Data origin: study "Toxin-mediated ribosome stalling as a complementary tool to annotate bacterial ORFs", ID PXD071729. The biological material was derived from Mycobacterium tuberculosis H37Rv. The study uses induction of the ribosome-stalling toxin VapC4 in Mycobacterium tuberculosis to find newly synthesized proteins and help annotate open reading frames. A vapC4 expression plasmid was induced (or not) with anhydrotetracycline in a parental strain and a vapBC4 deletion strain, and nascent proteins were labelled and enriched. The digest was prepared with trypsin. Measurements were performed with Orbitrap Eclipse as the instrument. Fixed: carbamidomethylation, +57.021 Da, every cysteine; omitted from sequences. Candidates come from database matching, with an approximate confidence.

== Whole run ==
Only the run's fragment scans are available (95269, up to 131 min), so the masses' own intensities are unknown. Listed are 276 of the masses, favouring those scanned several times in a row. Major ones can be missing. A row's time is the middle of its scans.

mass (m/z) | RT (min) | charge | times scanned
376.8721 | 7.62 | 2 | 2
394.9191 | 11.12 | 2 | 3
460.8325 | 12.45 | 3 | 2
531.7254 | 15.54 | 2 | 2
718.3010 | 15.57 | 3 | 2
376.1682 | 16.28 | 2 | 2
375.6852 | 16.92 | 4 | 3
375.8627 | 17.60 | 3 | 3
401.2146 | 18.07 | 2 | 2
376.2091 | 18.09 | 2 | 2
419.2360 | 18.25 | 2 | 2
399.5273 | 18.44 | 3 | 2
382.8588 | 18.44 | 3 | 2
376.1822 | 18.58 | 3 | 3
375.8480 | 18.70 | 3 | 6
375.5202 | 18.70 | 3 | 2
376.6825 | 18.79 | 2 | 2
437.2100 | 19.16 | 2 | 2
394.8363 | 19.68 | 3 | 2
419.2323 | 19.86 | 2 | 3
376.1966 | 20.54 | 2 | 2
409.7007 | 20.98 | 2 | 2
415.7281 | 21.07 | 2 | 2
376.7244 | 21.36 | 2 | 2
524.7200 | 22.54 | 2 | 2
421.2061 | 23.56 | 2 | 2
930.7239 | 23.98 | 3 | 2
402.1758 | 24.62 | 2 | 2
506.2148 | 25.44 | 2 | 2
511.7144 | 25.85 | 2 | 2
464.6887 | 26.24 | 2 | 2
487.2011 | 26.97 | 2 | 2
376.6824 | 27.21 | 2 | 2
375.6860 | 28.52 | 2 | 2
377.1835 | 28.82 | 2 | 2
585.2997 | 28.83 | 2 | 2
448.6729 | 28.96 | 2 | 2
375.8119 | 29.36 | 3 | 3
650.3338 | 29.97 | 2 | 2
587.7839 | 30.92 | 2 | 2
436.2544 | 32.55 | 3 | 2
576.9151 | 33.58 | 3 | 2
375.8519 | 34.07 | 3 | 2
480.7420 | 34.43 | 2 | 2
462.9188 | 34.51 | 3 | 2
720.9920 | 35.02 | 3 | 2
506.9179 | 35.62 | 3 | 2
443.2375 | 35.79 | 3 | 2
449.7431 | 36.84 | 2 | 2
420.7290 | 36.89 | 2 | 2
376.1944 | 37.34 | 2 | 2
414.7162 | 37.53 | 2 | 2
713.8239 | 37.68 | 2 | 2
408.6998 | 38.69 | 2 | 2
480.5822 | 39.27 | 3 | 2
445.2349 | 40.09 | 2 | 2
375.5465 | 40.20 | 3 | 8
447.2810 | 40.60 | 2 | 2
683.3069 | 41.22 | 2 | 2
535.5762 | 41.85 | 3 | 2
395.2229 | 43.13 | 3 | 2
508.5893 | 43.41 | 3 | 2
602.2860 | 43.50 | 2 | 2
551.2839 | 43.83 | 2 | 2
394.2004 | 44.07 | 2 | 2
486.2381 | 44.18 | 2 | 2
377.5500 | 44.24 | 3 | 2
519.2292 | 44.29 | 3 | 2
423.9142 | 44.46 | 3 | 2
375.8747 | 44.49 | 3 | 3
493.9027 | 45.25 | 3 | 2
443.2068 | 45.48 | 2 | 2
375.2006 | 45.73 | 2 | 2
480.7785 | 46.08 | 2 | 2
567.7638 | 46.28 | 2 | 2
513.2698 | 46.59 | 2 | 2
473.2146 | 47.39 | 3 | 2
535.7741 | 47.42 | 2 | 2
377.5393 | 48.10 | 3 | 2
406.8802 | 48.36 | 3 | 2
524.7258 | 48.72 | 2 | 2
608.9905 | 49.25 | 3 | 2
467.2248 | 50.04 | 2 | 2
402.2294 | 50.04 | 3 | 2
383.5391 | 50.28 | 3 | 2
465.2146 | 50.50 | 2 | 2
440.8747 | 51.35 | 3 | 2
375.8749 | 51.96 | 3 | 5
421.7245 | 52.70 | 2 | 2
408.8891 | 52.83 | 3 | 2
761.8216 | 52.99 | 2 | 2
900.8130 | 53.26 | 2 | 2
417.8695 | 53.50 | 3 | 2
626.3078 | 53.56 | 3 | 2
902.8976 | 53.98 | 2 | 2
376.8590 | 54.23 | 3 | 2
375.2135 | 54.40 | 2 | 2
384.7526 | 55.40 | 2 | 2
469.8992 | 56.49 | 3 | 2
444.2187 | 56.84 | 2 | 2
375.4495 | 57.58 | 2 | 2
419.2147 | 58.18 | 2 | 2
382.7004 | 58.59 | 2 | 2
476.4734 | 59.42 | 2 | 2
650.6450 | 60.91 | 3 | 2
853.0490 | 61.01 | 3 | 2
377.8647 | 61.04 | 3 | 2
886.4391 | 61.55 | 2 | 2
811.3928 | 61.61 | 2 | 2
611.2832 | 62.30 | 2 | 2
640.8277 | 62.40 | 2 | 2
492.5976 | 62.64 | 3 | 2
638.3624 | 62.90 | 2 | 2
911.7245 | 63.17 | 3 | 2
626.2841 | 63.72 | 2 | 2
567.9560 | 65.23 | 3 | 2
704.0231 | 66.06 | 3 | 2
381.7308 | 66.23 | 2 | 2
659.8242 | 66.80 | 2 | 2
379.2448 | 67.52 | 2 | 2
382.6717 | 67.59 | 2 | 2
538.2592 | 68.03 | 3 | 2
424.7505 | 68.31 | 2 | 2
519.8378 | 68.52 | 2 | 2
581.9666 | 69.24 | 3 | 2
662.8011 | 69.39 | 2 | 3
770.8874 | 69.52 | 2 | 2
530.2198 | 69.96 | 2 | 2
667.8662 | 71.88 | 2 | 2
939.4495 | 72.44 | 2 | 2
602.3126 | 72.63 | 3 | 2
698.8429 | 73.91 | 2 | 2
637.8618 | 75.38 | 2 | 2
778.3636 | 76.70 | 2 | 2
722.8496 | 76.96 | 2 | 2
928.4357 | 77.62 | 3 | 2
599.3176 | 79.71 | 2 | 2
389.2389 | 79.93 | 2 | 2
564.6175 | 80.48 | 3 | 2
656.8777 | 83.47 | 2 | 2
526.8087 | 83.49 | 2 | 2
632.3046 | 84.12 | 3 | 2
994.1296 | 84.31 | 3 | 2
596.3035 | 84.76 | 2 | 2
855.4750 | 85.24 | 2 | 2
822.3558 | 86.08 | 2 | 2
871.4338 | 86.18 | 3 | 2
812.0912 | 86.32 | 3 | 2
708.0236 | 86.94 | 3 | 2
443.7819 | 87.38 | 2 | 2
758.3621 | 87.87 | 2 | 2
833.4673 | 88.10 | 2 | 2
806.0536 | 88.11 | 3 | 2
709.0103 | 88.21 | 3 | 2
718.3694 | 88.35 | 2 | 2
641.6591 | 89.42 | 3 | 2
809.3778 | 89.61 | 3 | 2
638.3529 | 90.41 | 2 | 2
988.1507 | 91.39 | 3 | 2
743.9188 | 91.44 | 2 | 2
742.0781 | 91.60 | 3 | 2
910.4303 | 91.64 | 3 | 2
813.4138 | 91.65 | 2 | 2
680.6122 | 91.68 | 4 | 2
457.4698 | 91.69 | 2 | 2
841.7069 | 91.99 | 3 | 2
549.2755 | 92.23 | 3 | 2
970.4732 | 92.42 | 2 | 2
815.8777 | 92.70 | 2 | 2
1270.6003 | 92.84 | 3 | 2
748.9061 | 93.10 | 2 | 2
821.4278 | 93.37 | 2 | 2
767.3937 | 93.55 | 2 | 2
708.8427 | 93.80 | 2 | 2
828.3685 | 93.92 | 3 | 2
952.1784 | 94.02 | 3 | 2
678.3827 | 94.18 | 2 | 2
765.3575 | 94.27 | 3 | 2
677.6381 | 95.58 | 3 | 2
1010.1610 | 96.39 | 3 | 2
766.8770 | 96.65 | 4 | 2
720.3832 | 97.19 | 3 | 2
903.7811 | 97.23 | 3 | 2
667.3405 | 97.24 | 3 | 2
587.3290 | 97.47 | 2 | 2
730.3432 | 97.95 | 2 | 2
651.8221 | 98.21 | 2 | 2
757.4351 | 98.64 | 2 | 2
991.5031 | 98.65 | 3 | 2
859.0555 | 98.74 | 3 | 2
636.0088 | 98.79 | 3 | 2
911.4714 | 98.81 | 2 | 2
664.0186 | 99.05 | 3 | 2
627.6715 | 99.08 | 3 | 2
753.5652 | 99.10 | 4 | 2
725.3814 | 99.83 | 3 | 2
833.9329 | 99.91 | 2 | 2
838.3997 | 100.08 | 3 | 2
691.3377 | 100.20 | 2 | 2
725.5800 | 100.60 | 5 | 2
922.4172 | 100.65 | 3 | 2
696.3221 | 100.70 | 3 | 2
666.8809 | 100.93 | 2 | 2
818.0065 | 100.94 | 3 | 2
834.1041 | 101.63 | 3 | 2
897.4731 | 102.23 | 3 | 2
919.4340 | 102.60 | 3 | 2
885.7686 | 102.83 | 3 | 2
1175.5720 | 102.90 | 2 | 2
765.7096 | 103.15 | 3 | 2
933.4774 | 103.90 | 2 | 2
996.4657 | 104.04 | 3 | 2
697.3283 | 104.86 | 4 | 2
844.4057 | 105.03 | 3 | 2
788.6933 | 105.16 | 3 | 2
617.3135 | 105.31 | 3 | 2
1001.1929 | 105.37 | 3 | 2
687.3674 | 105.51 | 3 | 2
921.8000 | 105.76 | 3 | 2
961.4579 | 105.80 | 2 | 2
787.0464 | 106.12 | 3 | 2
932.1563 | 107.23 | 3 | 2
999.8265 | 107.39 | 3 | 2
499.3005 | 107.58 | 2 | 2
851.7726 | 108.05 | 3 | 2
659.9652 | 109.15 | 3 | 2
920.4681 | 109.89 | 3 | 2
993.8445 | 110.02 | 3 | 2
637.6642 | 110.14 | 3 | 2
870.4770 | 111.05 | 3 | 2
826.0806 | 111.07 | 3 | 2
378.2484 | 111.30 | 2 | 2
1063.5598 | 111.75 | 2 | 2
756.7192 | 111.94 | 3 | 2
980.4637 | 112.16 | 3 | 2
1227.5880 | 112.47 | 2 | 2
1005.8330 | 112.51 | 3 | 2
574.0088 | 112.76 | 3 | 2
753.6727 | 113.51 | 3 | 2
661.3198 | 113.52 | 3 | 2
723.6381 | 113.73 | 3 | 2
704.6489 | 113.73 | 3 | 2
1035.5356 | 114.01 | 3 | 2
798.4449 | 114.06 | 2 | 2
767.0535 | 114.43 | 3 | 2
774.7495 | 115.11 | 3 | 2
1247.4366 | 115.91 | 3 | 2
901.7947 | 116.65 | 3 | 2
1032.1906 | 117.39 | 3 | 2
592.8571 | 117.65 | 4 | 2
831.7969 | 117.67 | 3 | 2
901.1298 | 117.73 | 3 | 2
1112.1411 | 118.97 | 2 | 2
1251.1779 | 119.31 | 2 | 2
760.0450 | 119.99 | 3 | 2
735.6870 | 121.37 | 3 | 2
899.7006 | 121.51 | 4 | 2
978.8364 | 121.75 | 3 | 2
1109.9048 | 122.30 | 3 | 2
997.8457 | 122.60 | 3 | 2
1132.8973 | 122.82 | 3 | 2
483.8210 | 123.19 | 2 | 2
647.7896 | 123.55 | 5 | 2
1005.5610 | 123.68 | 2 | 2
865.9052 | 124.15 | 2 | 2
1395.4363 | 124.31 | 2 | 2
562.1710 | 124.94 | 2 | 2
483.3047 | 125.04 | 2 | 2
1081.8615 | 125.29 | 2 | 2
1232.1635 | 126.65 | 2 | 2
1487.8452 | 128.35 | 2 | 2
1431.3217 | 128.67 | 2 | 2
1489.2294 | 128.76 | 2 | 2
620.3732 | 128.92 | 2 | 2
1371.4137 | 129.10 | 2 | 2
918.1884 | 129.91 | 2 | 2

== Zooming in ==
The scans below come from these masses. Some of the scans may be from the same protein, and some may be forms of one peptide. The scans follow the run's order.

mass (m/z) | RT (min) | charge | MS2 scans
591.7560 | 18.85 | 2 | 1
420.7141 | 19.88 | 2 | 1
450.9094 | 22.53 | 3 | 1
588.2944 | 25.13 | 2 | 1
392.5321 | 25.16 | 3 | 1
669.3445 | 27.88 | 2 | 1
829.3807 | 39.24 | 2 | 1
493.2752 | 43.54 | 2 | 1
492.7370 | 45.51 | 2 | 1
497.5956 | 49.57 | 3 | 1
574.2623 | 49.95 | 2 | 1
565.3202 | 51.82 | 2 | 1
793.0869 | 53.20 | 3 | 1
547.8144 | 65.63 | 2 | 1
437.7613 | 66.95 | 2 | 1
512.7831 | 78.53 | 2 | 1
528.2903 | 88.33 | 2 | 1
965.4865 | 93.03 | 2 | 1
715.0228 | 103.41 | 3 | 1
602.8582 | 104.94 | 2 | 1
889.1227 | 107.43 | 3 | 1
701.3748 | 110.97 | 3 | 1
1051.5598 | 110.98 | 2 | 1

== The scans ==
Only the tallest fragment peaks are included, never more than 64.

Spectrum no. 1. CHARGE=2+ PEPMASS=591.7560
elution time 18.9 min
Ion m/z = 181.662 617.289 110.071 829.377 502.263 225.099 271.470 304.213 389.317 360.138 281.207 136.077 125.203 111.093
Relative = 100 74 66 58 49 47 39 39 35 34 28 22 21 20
Fragment assignments:
m/z 110.07: imm. H
m/z 225.10: b2
m/z 502.26: y4
m/z 617.29: y5
m/z 829.38: y7
Candidates:
#1 HSEPDDEPTR - 90%

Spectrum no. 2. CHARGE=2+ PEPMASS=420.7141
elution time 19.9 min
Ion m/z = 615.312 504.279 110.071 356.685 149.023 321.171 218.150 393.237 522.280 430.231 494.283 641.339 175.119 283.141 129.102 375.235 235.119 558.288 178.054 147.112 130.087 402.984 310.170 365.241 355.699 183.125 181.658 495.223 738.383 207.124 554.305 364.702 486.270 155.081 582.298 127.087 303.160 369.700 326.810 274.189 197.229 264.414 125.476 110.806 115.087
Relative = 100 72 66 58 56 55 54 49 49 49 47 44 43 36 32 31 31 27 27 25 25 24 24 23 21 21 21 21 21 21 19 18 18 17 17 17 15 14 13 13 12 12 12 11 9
Fragment assignments:
m/z 129.10: y1-H2O
m/z 130.09: y1-NH3
m/z 147.11: y1
m/z 218.15: y2
m/z 283.14: b4
m/z 356.69: y8^2
m/z 430.23: y4
m/z 495.22: int PGGAPD
m/z 558.29: y6
m/z 615.31: y7
Candidates:
#1 AGPGGAPDAK - 99%

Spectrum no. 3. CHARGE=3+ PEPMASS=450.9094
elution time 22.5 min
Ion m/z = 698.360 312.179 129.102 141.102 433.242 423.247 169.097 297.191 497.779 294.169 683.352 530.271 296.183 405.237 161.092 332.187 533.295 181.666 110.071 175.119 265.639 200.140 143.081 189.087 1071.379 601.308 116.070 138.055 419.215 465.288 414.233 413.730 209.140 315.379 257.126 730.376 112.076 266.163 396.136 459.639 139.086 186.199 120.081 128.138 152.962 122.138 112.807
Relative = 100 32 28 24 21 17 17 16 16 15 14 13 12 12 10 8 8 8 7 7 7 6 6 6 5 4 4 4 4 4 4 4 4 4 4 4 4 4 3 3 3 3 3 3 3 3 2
Fragment assignments:
m/z 161.09: a2
m/z 175.12: y1
m/z 189.09: b2
m/z 257.13: y5-NH3^2
m/z 265.64: y5^2
m/z 297.19: int PAK
m/z 413.73: y8^2
m/z 414.23: y8^2+i
m/z 497.78: y10^2
m/z 530.27: y5
m/z 533.30: y11^2
m/z 601.31: y6
m/z 698.36: y7
Candidates:
#1 TSPAPAKPAPNSGR - 99%

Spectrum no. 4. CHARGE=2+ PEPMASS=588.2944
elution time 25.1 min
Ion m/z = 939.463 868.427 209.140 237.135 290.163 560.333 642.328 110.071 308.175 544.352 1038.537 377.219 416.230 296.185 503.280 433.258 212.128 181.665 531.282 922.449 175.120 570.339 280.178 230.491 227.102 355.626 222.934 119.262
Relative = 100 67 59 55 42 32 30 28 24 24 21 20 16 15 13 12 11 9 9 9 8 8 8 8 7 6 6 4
Fragment assignments:
m/z 110.07: imm. H
m/z 175.12: y1
m/z 209.14: a2
m/z 237.14: b2
m/z 280.18: a3
m/z 290.16: b3-H2O
m/z 308.18: b3
m/z 416.23: y4
m/z 642.33: y6
m/z 868.43: y8
m/z 939.46: y9
m/z 1038.54: y10
Candidates:
#1 HVAPEPEPSGR - 99%

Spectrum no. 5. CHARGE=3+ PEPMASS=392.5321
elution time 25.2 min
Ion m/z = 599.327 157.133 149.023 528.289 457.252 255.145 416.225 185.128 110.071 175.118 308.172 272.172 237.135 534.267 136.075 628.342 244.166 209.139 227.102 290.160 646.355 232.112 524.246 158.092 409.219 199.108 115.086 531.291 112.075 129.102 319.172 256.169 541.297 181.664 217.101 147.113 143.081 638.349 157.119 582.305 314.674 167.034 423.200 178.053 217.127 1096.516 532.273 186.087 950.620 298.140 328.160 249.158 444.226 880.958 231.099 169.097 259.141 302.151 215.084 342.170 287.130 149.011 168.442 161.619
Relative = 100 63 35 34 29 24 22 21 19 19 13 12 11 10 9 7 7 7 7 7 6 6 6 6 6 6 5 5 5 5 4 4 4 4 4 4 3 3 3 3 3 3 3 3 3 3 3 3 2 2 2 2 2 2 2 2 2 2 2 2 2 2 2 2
Same neutral mass as scan 4, at another charge and at about the same time. Shared peaks include that scan's b2, b3, y1 and y4.
Fragment assignments:
m/z 110.07: imm. H
m/z 158.09: y1-NH3
m/z 175.12: y1
m/z 209.14: a2
m/z 237.14: b2
m/z 290.16: b3-H2O
m/z 308.17: b3
m/z 319.17: y3
m/z 416.23: y4
m/z 534.27: b5
Candidates:
#1 HVAPEPEPSGR - 98%

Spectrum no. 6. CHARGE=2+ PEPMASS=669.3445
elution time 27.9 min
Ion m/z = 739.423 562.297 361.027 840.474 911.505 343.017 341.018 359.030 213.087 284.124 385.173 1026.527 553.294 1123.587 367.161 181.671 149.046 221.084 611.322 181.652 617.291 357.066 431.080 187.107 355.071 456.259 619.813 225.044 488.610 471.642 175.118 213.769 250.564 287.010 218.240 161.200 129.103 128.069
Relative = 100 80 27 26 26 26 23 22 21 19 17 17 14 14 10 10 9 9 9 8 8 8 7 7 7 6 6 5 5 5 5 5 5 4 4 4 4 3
Fragment assignments:
m/z 129.10: y1-H2O
m/z 187.11: a2
m/z 213.09: int DP
m/z 284.12: int PDA
m/z 385.17: int PDAT
m/z 456.26: y9^2
m/z 553.29: y11-H2O^2
m/z 562.30: y11^2
m/z 619.81: y12^2
m/z 739.42: y7
m/z 840.47: y8
m/z 911.51: y9
m/z 1026.53: y10
m/z 1123.59: y11
Candidates:
#1 VDPDATPGRPNAK - 99%

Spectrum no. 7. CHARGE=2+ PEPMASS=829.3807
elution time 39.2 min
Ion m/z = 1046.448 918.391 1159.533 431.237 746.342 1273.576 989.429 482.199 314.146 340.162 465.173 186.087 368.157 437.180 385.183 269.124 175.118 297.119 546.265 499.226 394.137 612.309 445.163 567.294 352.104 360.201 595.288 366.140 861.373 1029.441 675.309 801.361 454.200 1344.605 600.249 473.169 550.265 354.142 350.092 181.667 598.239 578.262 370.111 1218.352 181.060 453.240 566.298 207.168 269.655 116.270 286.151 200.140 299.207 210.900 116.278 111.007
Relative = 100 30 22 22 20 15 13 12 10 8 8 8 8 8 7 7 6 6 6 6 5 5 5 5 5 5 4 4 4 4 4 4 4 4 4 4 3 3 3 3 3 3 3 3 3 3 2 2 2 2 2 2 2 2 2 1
Fragment assignments:
m/z 175.12: y1
m/z 186.09: int AN
m/z 286.15: y3-NH3
m/z 297.12: b4-NH3
m/z 314.15: b4
m/z 360.20: y4
m/z 368.16: b5-NH3
m/z 385.18: b5
m/z 431.24: y5
m/z 482.20: b6-NH3
m/z 499.23: b6
m/z 546.27: y6
m/z 595.29: b7-NH3
m/z 612.31: b7
m/z 675.31: y7
m/z 746.34: y8
m/z 861.37: y9
m/z 918.39: y10
m/z 989.43: y11
m/z 1046.45: y12
m/z 1159.53: y13
m/z 1273.58: y14
m/z 1344.61: y15
Candidates:
#1 AGANANIGAGDAEDAGGAR - 99%

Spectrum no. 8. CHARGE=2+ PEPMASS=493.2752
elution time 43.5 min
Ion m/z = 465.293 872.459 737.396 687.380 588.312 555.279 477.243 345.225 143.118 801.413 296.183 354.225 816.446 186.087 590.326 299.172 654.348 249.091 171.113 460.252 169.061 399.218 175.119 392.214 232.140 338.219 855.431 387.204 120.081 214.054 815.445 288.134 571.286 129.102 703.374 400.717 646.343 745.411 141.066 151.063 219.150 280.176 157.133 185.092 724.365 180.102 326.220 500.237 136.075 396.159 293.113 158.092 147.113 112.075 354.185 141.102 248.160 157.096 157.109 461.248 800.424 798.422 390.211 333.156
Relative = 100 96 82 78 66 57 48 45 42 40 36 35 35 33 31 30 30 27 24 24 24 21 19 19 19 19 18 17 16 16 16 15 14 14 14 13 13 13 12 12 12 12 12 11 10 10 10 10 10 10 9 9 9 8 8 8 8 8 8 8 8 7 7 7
Fragment assignments:
m/z 143.12: a2
m/z 157.11: y1-H2O
m/z 158.09: y1-NH3
m/z 171.11: b2
m/z 175.12: y1
m/z 186.09: int GQ
m/z 232.14: y2
m/z 299.17: b3
m/z 345.23: y3
m/z 399.22: y7-H2O^2
m/z 460.25: y4
m/z 571.29: y5-NH3
m/z 588.31: y5
m/z 687.38: y6
m/z 815.45: y7
m/z 855.43: y8-NH3
m/z 872.46: y8
Candidates:
#1 IGQVQDIGR - 99%
Apparently also in the isolation window: TM(ox)FISGASR [z=2] - b2 249.09, y4 390.21, b3 396.16, y5 477.24, y6 590.33, y7 737.40

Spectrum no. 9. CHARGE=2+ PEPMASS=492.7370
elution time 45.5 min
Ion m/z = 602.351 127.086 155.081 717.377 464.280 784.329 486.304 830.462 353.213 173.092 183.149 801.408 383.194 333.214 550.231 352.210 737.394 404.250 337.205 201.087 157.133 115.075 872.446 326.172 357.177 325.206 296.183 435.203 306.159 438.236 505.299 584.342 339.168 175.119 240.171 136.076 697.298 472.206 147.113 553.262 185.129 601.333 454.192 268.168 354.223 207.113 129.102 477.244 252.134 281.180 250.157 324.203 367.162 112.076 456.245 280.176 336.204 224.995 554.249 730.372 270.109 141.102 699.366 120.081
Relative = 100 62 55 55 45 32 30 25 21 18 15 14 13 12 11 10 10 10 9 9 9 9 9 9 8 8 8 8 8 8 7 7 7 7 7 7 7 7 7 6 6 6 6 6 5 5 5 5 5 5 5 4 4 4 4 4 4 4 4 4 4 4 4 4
Fragment assignments:
m/z 129.10: y1-H2O
m/z 136.08: imm. Y
m/z 147.11: y1
m/z 554.25: y4
Candidates:
#1 YGPIYDEK - 90%
Apparently also in the isolation window: GPIDPTASVK [z=2] - b2 155.08, b3 268.17, y3 333.21, b4 383.19, y4 404.25, y5 505.30, y6 602.35, y7 717.38, y8 830.46

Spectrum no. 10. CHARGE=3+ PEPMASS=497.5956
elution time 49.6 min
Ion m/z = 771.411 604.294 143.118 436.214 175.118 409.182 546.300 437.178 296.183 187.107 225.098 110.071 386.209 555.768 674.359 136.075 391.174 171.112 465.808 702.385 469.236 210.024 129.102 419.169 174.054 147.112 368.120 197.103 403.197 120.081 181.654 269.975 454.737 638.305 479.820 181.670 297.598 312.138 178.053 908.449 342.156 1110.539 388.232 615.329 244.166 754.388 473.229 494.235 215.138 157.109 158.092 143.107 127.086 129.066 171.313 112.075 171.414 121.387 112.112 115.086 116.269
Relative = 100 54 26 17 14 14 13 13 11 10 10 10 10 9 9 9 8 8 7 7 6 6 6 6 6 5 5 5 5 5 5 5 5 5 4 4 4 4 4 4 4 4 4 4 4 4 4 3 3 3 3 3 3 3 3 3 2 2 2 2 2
Fragment assignments:
m/z 110.07: imm. H
m/z 143.12: a2
m/z 157.11: y1-H2O
m/z 158.09: y1-NH3
m/z 171.11: b2
m/z 175.12: y1
m/z 197.10: int SH-CO
m/z 225.10: int SH
m/z 386.21: y8^2
m/z 388.23: y4
m/z 403.20: y12^3
m/z 437.18: int PDSH
m/z 454.74: y9^2
m/z 546.30: y6
m/z 555.77: y11^2
m/z 604.29: y12^2
m/z 674.36: y7
m/z 754.39: y8-NH3
m/z 771.41: y8
m/z 1110.54: y11
Candidates:
#1 GLLPDSHPQSAAAAR - 99%

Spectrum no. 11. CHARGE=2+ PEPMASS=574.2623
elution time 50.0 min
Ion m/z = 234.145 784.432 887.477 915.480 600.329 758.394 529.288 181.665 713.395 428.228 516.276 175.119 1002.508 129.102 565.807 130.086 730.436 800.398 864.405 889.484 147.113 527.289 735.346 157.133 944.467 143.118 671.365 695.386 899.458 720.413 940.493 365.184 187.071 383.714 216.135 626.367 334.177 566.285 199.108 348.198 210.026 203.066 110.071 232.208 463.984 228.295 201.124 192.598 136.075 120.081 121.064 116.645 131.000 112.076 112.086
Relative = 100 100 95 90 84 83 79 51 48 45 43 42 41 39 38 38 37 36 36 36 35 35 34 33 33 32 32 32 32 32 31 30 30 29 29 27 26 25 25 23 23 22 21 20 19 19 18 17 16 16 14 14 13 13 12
Fragment assignments:
m/z 112.09: imm. R-NH3
m/z 175.12: y1
m/z 203.07: b2
m/z 529.29: y4
m/z 600.33: y5
m/z 671.37: y6
m/z 758.39: y7
m/z 944.47: y9
Candidates:
#1 SDGESAAPWAR selected as M+1 - 99%

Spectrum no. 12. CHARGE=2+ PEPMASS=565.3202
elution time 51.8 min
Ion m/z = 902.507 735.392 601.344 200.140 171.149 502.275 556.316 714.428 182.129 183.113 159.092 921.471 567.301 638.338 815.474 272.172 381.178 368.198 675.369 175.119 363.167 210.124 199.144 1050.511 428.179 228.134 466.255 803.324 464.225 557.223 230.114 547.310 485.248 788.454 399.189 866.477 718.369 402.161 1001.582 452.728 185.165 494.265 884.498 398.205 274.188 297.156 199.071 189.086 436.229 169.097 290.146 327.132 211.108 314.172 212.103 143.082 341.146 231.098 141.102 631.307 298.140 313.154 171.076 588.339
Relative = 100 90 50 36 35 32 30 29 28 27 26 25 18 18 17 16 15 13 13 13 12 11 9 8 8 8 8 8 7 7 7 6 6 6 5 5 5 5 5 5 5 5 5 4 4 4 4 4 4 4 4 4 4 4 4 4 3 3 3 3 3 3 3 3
Fragment assignments:
m/z 171.08: int ST-H2O
m/z 175.12: y1
m/z 189.09: int ST
m/z 200.14: a2
m/z 210.12: b2-H2O
m/z 211.11: b2-NH3
m/z 228.13: b2
m/z 274.19: y2
m/z 297.16: b3-H2O
m/z 298.14: b3-NH3
m/z 398.21: b4-H2O
m/z 399.19: b4-NH3
m/z 485.25: y4-NH3
m/z 502.28: y4
m/z 556.32: parent-H2O^2
m/z 601.34: y5
m/z 714.43: y6
m/z 815.47: y7
m/z 884.50: y8-H2O
m/z 902.51: y8
m/z 1001.58: y9
Candidates:
#1 QVSTLVNNVR - 99%
Apparently also in the isolation window: VVDTQTEWPATGHPR [z=3] - b2 199.14, y2 272.17, b3 314.17, y4 466.26, y5 567.30, y6 638.34, y7 735.39, y8 921.47, y9 1050.51

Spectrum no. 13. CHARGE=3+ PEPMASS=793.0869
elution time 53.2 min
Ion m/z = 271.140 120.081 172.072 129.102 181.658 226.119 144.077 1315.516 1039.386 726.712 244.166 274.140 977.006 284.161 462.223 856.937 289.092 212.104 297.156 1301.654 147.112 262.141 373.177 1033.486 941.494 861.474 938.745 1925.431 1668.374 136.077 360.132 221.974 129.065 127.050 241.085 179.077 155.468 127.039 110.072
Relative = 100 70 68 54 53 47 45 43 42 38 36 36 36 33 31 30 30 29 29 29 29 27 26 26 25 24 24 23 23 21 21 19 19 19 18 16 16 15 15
Fragment assignments:
m/z 110.07: imm. H
m/z 129.10: y1-H2O
m/z 147.11: y1
m/z 244.17: y2
m/z 726.71: y20^3
m/z 861.47: y8
m/z 941.49: y17^2
m/z 977.01: y18^2
Candidates:
#1 KAPQAGLTNEIQHQQVTTTSPK - 60%
#2 something else - 40%

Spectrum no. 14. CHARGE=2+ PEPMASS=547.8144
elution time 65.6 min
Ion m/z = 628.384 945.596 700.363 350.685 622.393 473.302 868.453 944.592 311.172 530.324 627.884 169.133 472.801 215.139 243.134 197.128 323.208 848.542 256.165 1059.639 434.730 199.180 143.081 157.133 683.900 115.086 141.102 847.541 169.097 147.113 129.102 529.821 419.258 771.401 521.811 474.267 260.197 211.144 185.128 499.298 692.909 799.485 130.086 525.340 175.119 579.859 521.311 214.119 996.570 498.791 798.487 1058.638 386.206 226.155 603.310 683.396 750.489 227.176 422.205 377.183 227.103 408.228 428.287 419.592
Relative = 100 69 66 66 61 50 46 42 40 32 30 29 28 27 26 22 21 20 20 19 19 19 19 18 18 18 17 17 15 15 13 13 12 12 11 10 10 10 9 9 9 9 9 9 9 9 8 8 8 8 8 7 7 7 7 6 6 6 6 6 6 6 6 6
Fragment assignments:
m/z 175.12: y1
m/z 199.18: a2
m/z 227.18: b2
m/z 350.69: y6^2
m/z 386.21: y7^2
m/z 434.73: y8^2
m/z 474.27: y4
m/z 603.31: y5
m/z 700.36: y6
m/z 771.40: y7
m/z 868.45: y8
Candidates:
#1 LLPAPEAIDR - 99%
Apparently also in the isolation window: AALEPVNPPKPPPAIK [z=3] - b2 143.08, y1 147.11, b3 256.17, y2 260.20, y4 428.29, y5 525.34, y6 622.39, y7 750.49, y8 847.54, y9 944.59, y10 1058.64

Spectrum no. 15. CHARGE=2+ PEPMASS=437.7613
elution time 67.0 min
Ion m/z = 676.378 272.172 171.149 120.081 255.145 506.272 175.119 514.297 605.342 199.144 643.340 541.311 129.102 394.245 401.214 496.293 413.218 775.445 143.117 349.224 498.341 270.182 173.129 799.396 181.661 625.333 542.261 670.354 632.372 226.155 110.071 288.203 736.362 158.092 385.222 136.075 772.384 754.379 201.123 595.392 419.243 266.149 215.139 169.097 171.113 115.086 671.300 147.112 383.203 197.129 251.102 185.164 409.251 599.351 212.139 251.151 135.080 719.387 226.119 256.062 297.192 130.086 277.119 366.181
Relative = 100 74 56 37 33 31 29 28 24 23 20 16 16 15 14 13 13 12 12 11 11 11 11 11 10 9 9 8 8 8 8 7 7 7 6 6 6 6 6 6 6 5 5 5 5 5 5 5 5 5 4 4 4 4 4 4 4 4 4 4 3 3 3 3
Fragment assignments:
m/z 120.08: imm. F
m/z 143.12: int VA-CO
m/z 158.09: y1-NH3
m/z 171.11: int VA
m/z 171.15: a2
m/z 175.12: y1
m/z 199.14: b2
m/z 255.15: y2-NH3
m/z 270.18: b3
m/z 272.17: y2
m/z 419.24: y3
m/z 506.27: y4
m/z 605.34: y5
m/z 676.38: y6
m/z 775.45: y7
Candidates:
#1 VVAVSFPR - 99%
Apparently also in the isolation window: KPPAFEELEPR [z=3] - b2 226.16, b4 394.25, y3 401.21, y4 514.30, b5 541.31, y5 643.34, b6 670.35, y6 772.38, b7 799.40

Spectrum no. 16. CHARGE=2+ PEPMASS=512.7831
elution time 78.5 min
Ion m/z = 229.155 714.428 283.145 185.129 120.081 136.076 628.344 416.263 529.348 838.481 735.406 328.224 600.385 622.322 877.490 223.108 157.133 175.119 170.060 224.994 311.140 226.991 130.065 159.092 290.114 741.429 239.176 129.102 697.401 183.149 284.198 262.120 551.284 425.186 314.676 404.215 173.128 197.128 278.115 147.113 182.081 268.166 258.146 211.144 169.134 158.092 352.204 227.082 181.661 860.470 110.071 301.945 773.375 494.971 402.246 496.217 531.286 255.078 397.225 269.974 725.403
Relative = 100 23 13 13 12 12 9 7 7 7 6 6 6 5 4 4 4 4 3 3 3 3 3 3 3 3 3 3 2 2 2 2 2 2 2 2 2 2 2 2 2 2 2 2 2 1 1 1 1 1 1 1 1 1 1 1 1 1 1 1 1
Fragment assignments:
m/z 120.08: imm. F
m/z 136.08: imm. Y
m/z 158.09: y1-NH3
m/z 175.12: y1
m/z 283.15: a2
m/z 311.14: b2
m/z 416.26: y4
m/z 425.19: b3
m/z 496.22: b4
m/z 529.35: y5
m/z 600.39: y6
m/z 697.40: y7-NH3
m/z 714.43: y7
m/z 860.47: y8-NH3
m/z 877.49: y8
Candidates:
#1 FYNALGAIR - 99%

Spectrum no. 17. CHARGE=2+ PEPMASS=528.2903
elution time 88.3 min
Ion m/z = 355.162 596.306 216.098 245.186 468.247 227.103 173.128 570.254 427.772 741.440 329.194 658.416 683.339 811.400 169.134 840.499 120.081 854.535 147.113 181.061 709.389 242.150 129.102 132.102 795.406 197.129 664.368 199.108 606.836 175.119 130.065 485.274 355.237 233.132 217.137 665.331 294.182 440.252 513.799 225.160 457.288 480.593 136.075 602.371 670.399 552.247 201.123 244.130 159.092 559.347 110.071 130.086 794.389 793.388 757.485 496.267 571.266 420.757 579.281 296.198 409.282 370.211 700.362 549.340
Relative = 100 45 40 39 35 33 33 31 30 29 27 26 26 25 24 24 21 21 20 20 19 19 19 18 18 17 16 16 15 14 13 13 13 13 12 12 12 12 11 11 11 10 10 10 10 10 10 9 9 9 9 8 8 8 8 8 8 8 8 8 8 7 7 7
Fragment assignments:
m/z 132.10: y1
m/z 216.10: b2
m/z 245.19: y2
m/z 355.16: int QPE
m/z 355.24: y3-H2O
m/z 370.21: int QIQ
m/z 468.25: int PEQI
m/z 552.25: b5-H2O
m/z 570.25: b5
m/z 596.31: int PEQIQ
m/z 665.33: b6-H2O
m/z 683.34: b6
m/z 709.39: int PEQIQL
m/z 793.39: b7-H2O
m/z 794.39: b7-H2O+i
m/z 811.40: b7
Candidates:
#1 SQPEQIQLL - 99%
Apparently also in the isolation window: SLPVVLIADK [z=2] - y1 147.11, b2 201.12, y5 559.35, y6 658.42, y7 757.49, y8 854.54

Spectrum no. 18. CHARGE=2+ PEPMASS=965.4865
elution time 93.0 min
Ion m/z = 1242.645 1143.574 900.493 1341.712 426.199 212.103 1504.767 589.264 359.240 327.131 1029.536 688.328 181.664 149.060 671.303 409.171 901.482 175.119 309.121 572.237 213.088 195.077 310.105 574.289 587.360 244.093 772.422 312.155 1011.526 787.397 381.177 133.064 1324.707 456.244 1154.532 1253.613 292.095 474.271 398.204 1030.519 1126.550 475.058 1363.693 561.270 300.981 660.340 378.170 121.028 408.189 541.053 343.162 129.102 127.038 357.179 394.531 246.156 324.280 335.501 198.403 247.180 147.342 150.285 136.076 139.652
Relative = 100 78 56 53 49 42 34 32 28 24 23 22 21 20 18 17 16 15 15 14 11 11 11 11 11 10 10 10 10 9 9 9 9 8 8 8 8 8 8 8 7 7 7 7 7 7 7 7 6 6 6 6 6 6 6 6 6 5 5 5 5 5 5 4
Fragment assignments:
m/z 136.08: imm. Y
m/z 175.12: y1
m/z 195.08: b2-NH3
m/z 212.10: b2
m/z 213.09: int PD
m/z 244.09: int NE
m/z 246.16: y2
m/z 309.12: b3-H2O
m/z 310.11: b3-NH3
m/z 312.16: int PDV
m/z 327.13: b3
m/z 343.16: int VNE
m/z 359.24: y3
m/z 398.20: a4
m/z 408.19: b4-H2O
m/z 409.17: b4-NH3
m/z 426.20: b4
m/z 474.27: y4
m/z 561.27: a5
m/z 572.24: b5-NH3
m/z 574.29: int PDVYV
m/z 587.36: y5
m/z 589.26: b5
m/z 660.34: a6
m/z 671.30: b6-NH3
m/z 688.33: b6
m/z 772.42: y7
m/z 787.40: b7
m/z 900.49: y9
m/z 1011.53: y10-H2O
m/z 1029.54: y10
m/z 1126.55: y11-NH3
m/z 1143.57: y11
m/z 1242.65: y12
m/z 1324.71: y13-NH3
m/z 1341.71: y13
m/z 1504.77: y14
Candidates:
#1 NPDVYVVNEGANALDLAR - 99%

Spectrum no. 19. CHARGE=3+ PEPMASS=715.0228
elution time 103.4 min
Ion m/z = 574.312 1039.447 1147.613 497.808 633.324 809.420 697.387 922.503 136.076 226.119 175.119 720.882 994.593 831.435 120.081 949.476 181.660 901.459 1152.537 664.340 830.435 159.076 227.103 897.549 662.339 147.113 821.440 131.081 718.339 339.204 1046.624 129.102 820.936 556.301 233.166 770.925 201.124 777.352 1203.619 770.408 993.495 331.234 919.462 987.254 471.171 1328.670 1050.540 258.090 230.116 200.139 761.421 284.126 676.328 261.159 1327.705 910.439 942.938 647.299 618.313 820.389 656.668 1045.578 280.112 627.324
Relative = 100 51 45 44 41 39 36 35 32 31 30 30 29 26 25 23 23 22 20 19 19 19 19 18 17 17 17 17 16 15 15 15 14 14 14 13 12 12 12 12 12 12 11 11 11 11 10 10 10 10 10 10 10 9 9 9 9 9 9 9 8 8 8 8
Fragment assignments:
m/z 129.10: y1-H2O
m/z 131.08: a2
m/z 147.11: y1
m/z 159.08: b2
m/z 331.23: y3
m/z 556.30: y10^2
m/z 633.32: y17^3
m/z 664.34: y12^2
m/z 720.88: y13^2
m/z 761.42: y14-H2O^2
m/z 770.41: y14^2
m/z 820.94: y15^2
m/z 821.44: y15^2+i
m/z 949.48: y17^2
Candidates:
#1 SASPCTVLTDGCHLVVDALK - 90%

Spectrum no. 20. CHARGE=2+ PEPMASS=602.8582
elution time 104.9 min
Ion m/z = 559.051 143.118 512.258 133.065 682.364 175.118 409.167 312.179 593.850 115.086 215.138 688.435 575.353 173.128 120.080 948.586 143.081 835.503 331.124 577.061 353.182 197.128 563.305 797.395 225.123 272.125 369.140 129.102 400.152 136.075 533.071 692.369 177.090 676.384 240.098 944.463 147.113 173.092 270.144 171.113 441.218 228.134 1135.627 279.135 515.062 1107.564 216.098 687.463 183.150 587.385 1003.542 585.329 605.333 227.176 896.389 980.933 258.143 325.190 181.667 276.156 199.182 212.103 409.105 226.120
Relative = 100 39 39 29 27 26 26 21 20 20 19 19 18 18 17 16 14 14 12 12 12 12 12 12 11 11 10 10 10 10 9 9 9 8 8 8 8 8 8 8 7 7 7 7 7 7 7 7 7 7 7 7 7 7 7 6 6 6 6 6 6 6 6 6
Fragment assignments:
m/z 120.08: imm. F
m/z 175.12: y1
m/z 240.10: b2-NH3
m/z 353.18: b3-NH3
m/z 575.35: y5
m/z 593.85: parent-H2O^2
m/z 688.44: y6
m/z 835.50: y7
m/z 948.59: y8
Candidates:
#1 QQLFLSSLLR - 99%

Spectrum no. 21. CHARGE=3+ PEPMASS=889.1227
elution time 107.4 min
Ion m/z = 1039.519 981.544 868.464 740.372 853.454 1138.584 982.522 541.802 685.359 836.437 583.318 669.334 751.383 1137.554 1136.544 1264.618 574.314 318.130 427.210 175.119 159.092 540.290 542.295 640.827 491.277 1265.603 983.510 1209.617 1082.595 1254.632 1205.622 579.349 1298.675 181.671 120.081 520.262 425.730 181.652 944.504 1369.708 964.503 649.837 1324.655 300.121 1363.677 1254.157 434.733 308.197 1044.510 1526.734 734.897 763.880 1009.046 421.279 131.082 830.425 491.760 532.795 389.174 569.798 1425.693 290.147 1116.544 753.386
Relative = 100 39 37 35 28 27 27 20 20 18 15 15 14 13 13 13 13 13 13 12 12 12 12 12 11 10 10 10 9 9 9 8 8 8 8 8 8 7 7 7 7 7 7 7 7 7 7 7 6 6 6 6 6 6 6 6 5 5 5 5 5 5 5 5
Fragment assignments:
m/z 131.08: a2
m/z 175.12: y1
m/z 290.15: y2
m/z 300.12: int TTD-H2O
m/z 308.20: int PPL
m/z 318.13: int TTD
m/z 421.28: int PPLL
m/z 427.21: y3
m/z 491.76: y8^2
m/z 520.26: y9^2
m/z 540.29: y4
m/z 569.80: y10^2
m/z 579.35: b6
m/z 669.33: y5
m/z 740.37: y6
m/z 763.88: y14^2
m/z 836.44: y7-NH3
m/z 853.45: y7
m/z 964.50: y8-H2O
m/z 1039.52: y9
m/z 1138.58: y10
m/z 1205.62: y22^2
m/z 1209.62: y11
m/z 1254.16: y23^2
m/z 1324.66: y12
m/z 1425.69: y13
m/z 1526.73: y14
Candidates:
#1 SAPPLLSCTVITTDAVGELAEIHDR - 99%

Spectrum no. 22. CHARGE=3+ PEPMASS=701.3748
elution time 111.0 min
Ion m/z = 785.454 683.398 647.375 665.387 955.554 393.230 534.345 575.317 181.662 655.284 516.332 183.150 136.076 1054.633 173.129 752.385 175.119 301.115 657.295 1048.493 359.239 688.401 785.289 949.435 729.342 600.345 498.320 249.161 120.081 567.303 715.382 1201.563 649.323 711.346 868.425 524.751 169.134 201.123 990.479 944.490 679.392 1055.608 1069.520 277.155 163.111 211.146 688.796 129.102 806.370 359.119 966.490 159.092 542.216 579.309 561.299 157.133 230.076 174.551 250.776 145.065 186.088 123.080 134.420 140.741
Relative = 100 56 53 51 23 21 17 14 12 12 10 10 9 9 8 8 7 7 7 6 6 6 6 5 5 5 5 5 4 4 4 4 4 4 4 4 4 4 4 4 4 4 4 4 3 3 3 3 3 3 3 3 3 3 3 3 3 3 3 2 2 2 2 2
Fragment assignments:
m/z 136.08: imm. Y
m/z 175.12: y1
m/z 186.09: b2
m/z 301.12: b3
m/z 359.24: y3
m/z 393.23: y7^2
m/z 575.32: y5
m/z 688.40: y6
m/z 729.34: b7
m/z 785.45: y7
m/z 949.44: b9
m/z 955.55: y9
m/z 1048.49: b10
m/z 1054.63: y10
Candidates:
#1 ANDVDTIYGVVGIPITDLAR - 99%

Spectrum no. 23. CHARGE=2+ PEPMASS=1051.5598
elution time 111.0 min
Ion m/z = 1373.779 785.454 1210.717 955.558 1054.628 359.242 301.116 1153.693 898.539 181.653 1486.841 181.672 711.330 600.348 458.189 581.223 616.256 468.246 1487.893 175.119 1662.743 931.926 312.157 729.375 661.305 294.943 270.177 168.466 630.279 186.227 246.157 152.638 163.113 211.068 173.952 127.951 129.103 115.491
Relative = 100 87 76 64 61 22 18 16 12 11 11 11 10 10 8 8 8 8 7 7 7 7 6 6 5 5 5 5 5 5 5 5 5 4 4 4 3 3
The same neutral mass as scan 22, at another charge and at about the same time. Shared peaks include scan 22's b3, y1, y3, y7, y9 and y10.
Fragment assignments:
m/z 175.12: y1
m/z 246.16: y2
m/z 301.12: b3
m/z 359.24: y3
m/z 616.26: b6
m/z 711.33: b7-H2O
m/z 785.45: y7
m/z 898.54: y8
m/z 955.56: y9
m/z 1054.63: y10
m/z 1153.69: y11
m/z 1210.72: y12
m/z 1373.78: y13
Candidates:
#1 ANDVDTIYGVVGIPITDLAR - 99%

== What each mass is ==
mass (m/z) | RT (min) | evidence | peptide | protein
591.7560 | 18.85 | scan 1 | HSEPDDEPTR | Abasic site processing protein (O05872)
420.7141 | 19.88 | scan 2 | AGPGGAPDAK | Abasic site processing protein (O05872)
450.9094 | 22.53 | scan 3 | TSPAPAKPAPNSGR | Conserved protein (I6WZI4)
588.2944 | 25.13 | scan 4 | HVAPEPEPSGR | Conserved protein (I6WZI4)
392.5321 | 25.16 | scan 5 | HVAPEPEPSGR | Conserved protein (I6WZI4)
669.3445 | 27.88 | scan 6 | VDPDATPGRPNAK | Abasic site processing protein (O05872)
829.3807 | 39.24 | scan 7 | AGANANIGAGDAEDAGGAR | Conserved protein (I6WZI4)
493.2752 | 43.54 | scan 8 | IGQVQDIGR | oxcA
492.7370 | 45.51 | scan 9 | YGPIYDEK | Conserved protein (I6WZI4)
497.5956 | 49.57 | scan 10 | GLLPDSHPQSAAAAR | oxcA
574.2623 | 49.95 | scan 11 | SDGESAAPWAR selected as M+1 | Conserved protein (I6WZI4)
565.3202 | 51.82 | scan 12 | QVSTLVNNVR | Abasic site processing protein (O05872)
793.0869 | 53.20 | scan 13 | KAPQAGLTNEIQHQQVTTTSPK (uncertain) | Conserved protein (I6WZI4), if the peptide is right
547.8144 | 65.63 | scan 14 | LLPAPEAIDR | oxcA
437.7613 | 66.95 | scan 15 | VVAVSFPR | Conserved protein (I6WZI4)
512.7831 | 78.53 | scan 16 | FYNALGAIR | oxcA
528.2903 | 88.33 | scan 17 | SQPEQIQLL | Abasic site processing protein (O05872)
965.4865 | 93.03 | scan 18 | NPDVYVVNEGANALDLAR | oxcA
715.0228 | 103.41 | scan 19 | SASPCTVLTDGCHLVVDALK | oxcA
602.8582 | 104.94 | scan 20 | QQLFLSSLLR | Conserved protein (I6WZI4)
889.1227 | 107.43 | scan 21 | SAPPLLSCTVITTDAVGELAEIHDR | Abasic site processing protein (O05872)
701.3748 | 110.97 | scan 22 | ANDVDTIYGVVGIPITDLAR | oxcA
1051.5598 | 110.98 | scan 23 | ANDVDTIYGVVGIPITDLAR | oxcA

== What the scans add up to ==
- Scans 1, 2, 6, 12, 17 and 21: 6 peptides of Abasic site processing protein (Rv3226c, O05872). These scans cover residues 49-58, 74-83, 122-134, 161-185, 223-232 and 244-252 of its 252 residues.
- Scans 3, 4, 5, 7, 9, 11, 15 and 20: 7 peptides of Conserved protein (Rv0822c, I6WZI4). These scans cover residues 2-12, 74-84, 153-166, 236-254, 270-277, 296-303 and 416-425 of its 684 residues. Scan 13 may belong here too.
- Scans 8, 10, 14, 16, 18, 19, 22 and 23: 7 peptides of Probable oxalyl-CoA decarboxylase OxcA (oxcA, O53639). These scans cover residues 5-44, 142-150, 199-208, 255-269, 378-386 and 392-409 of its 582 residues.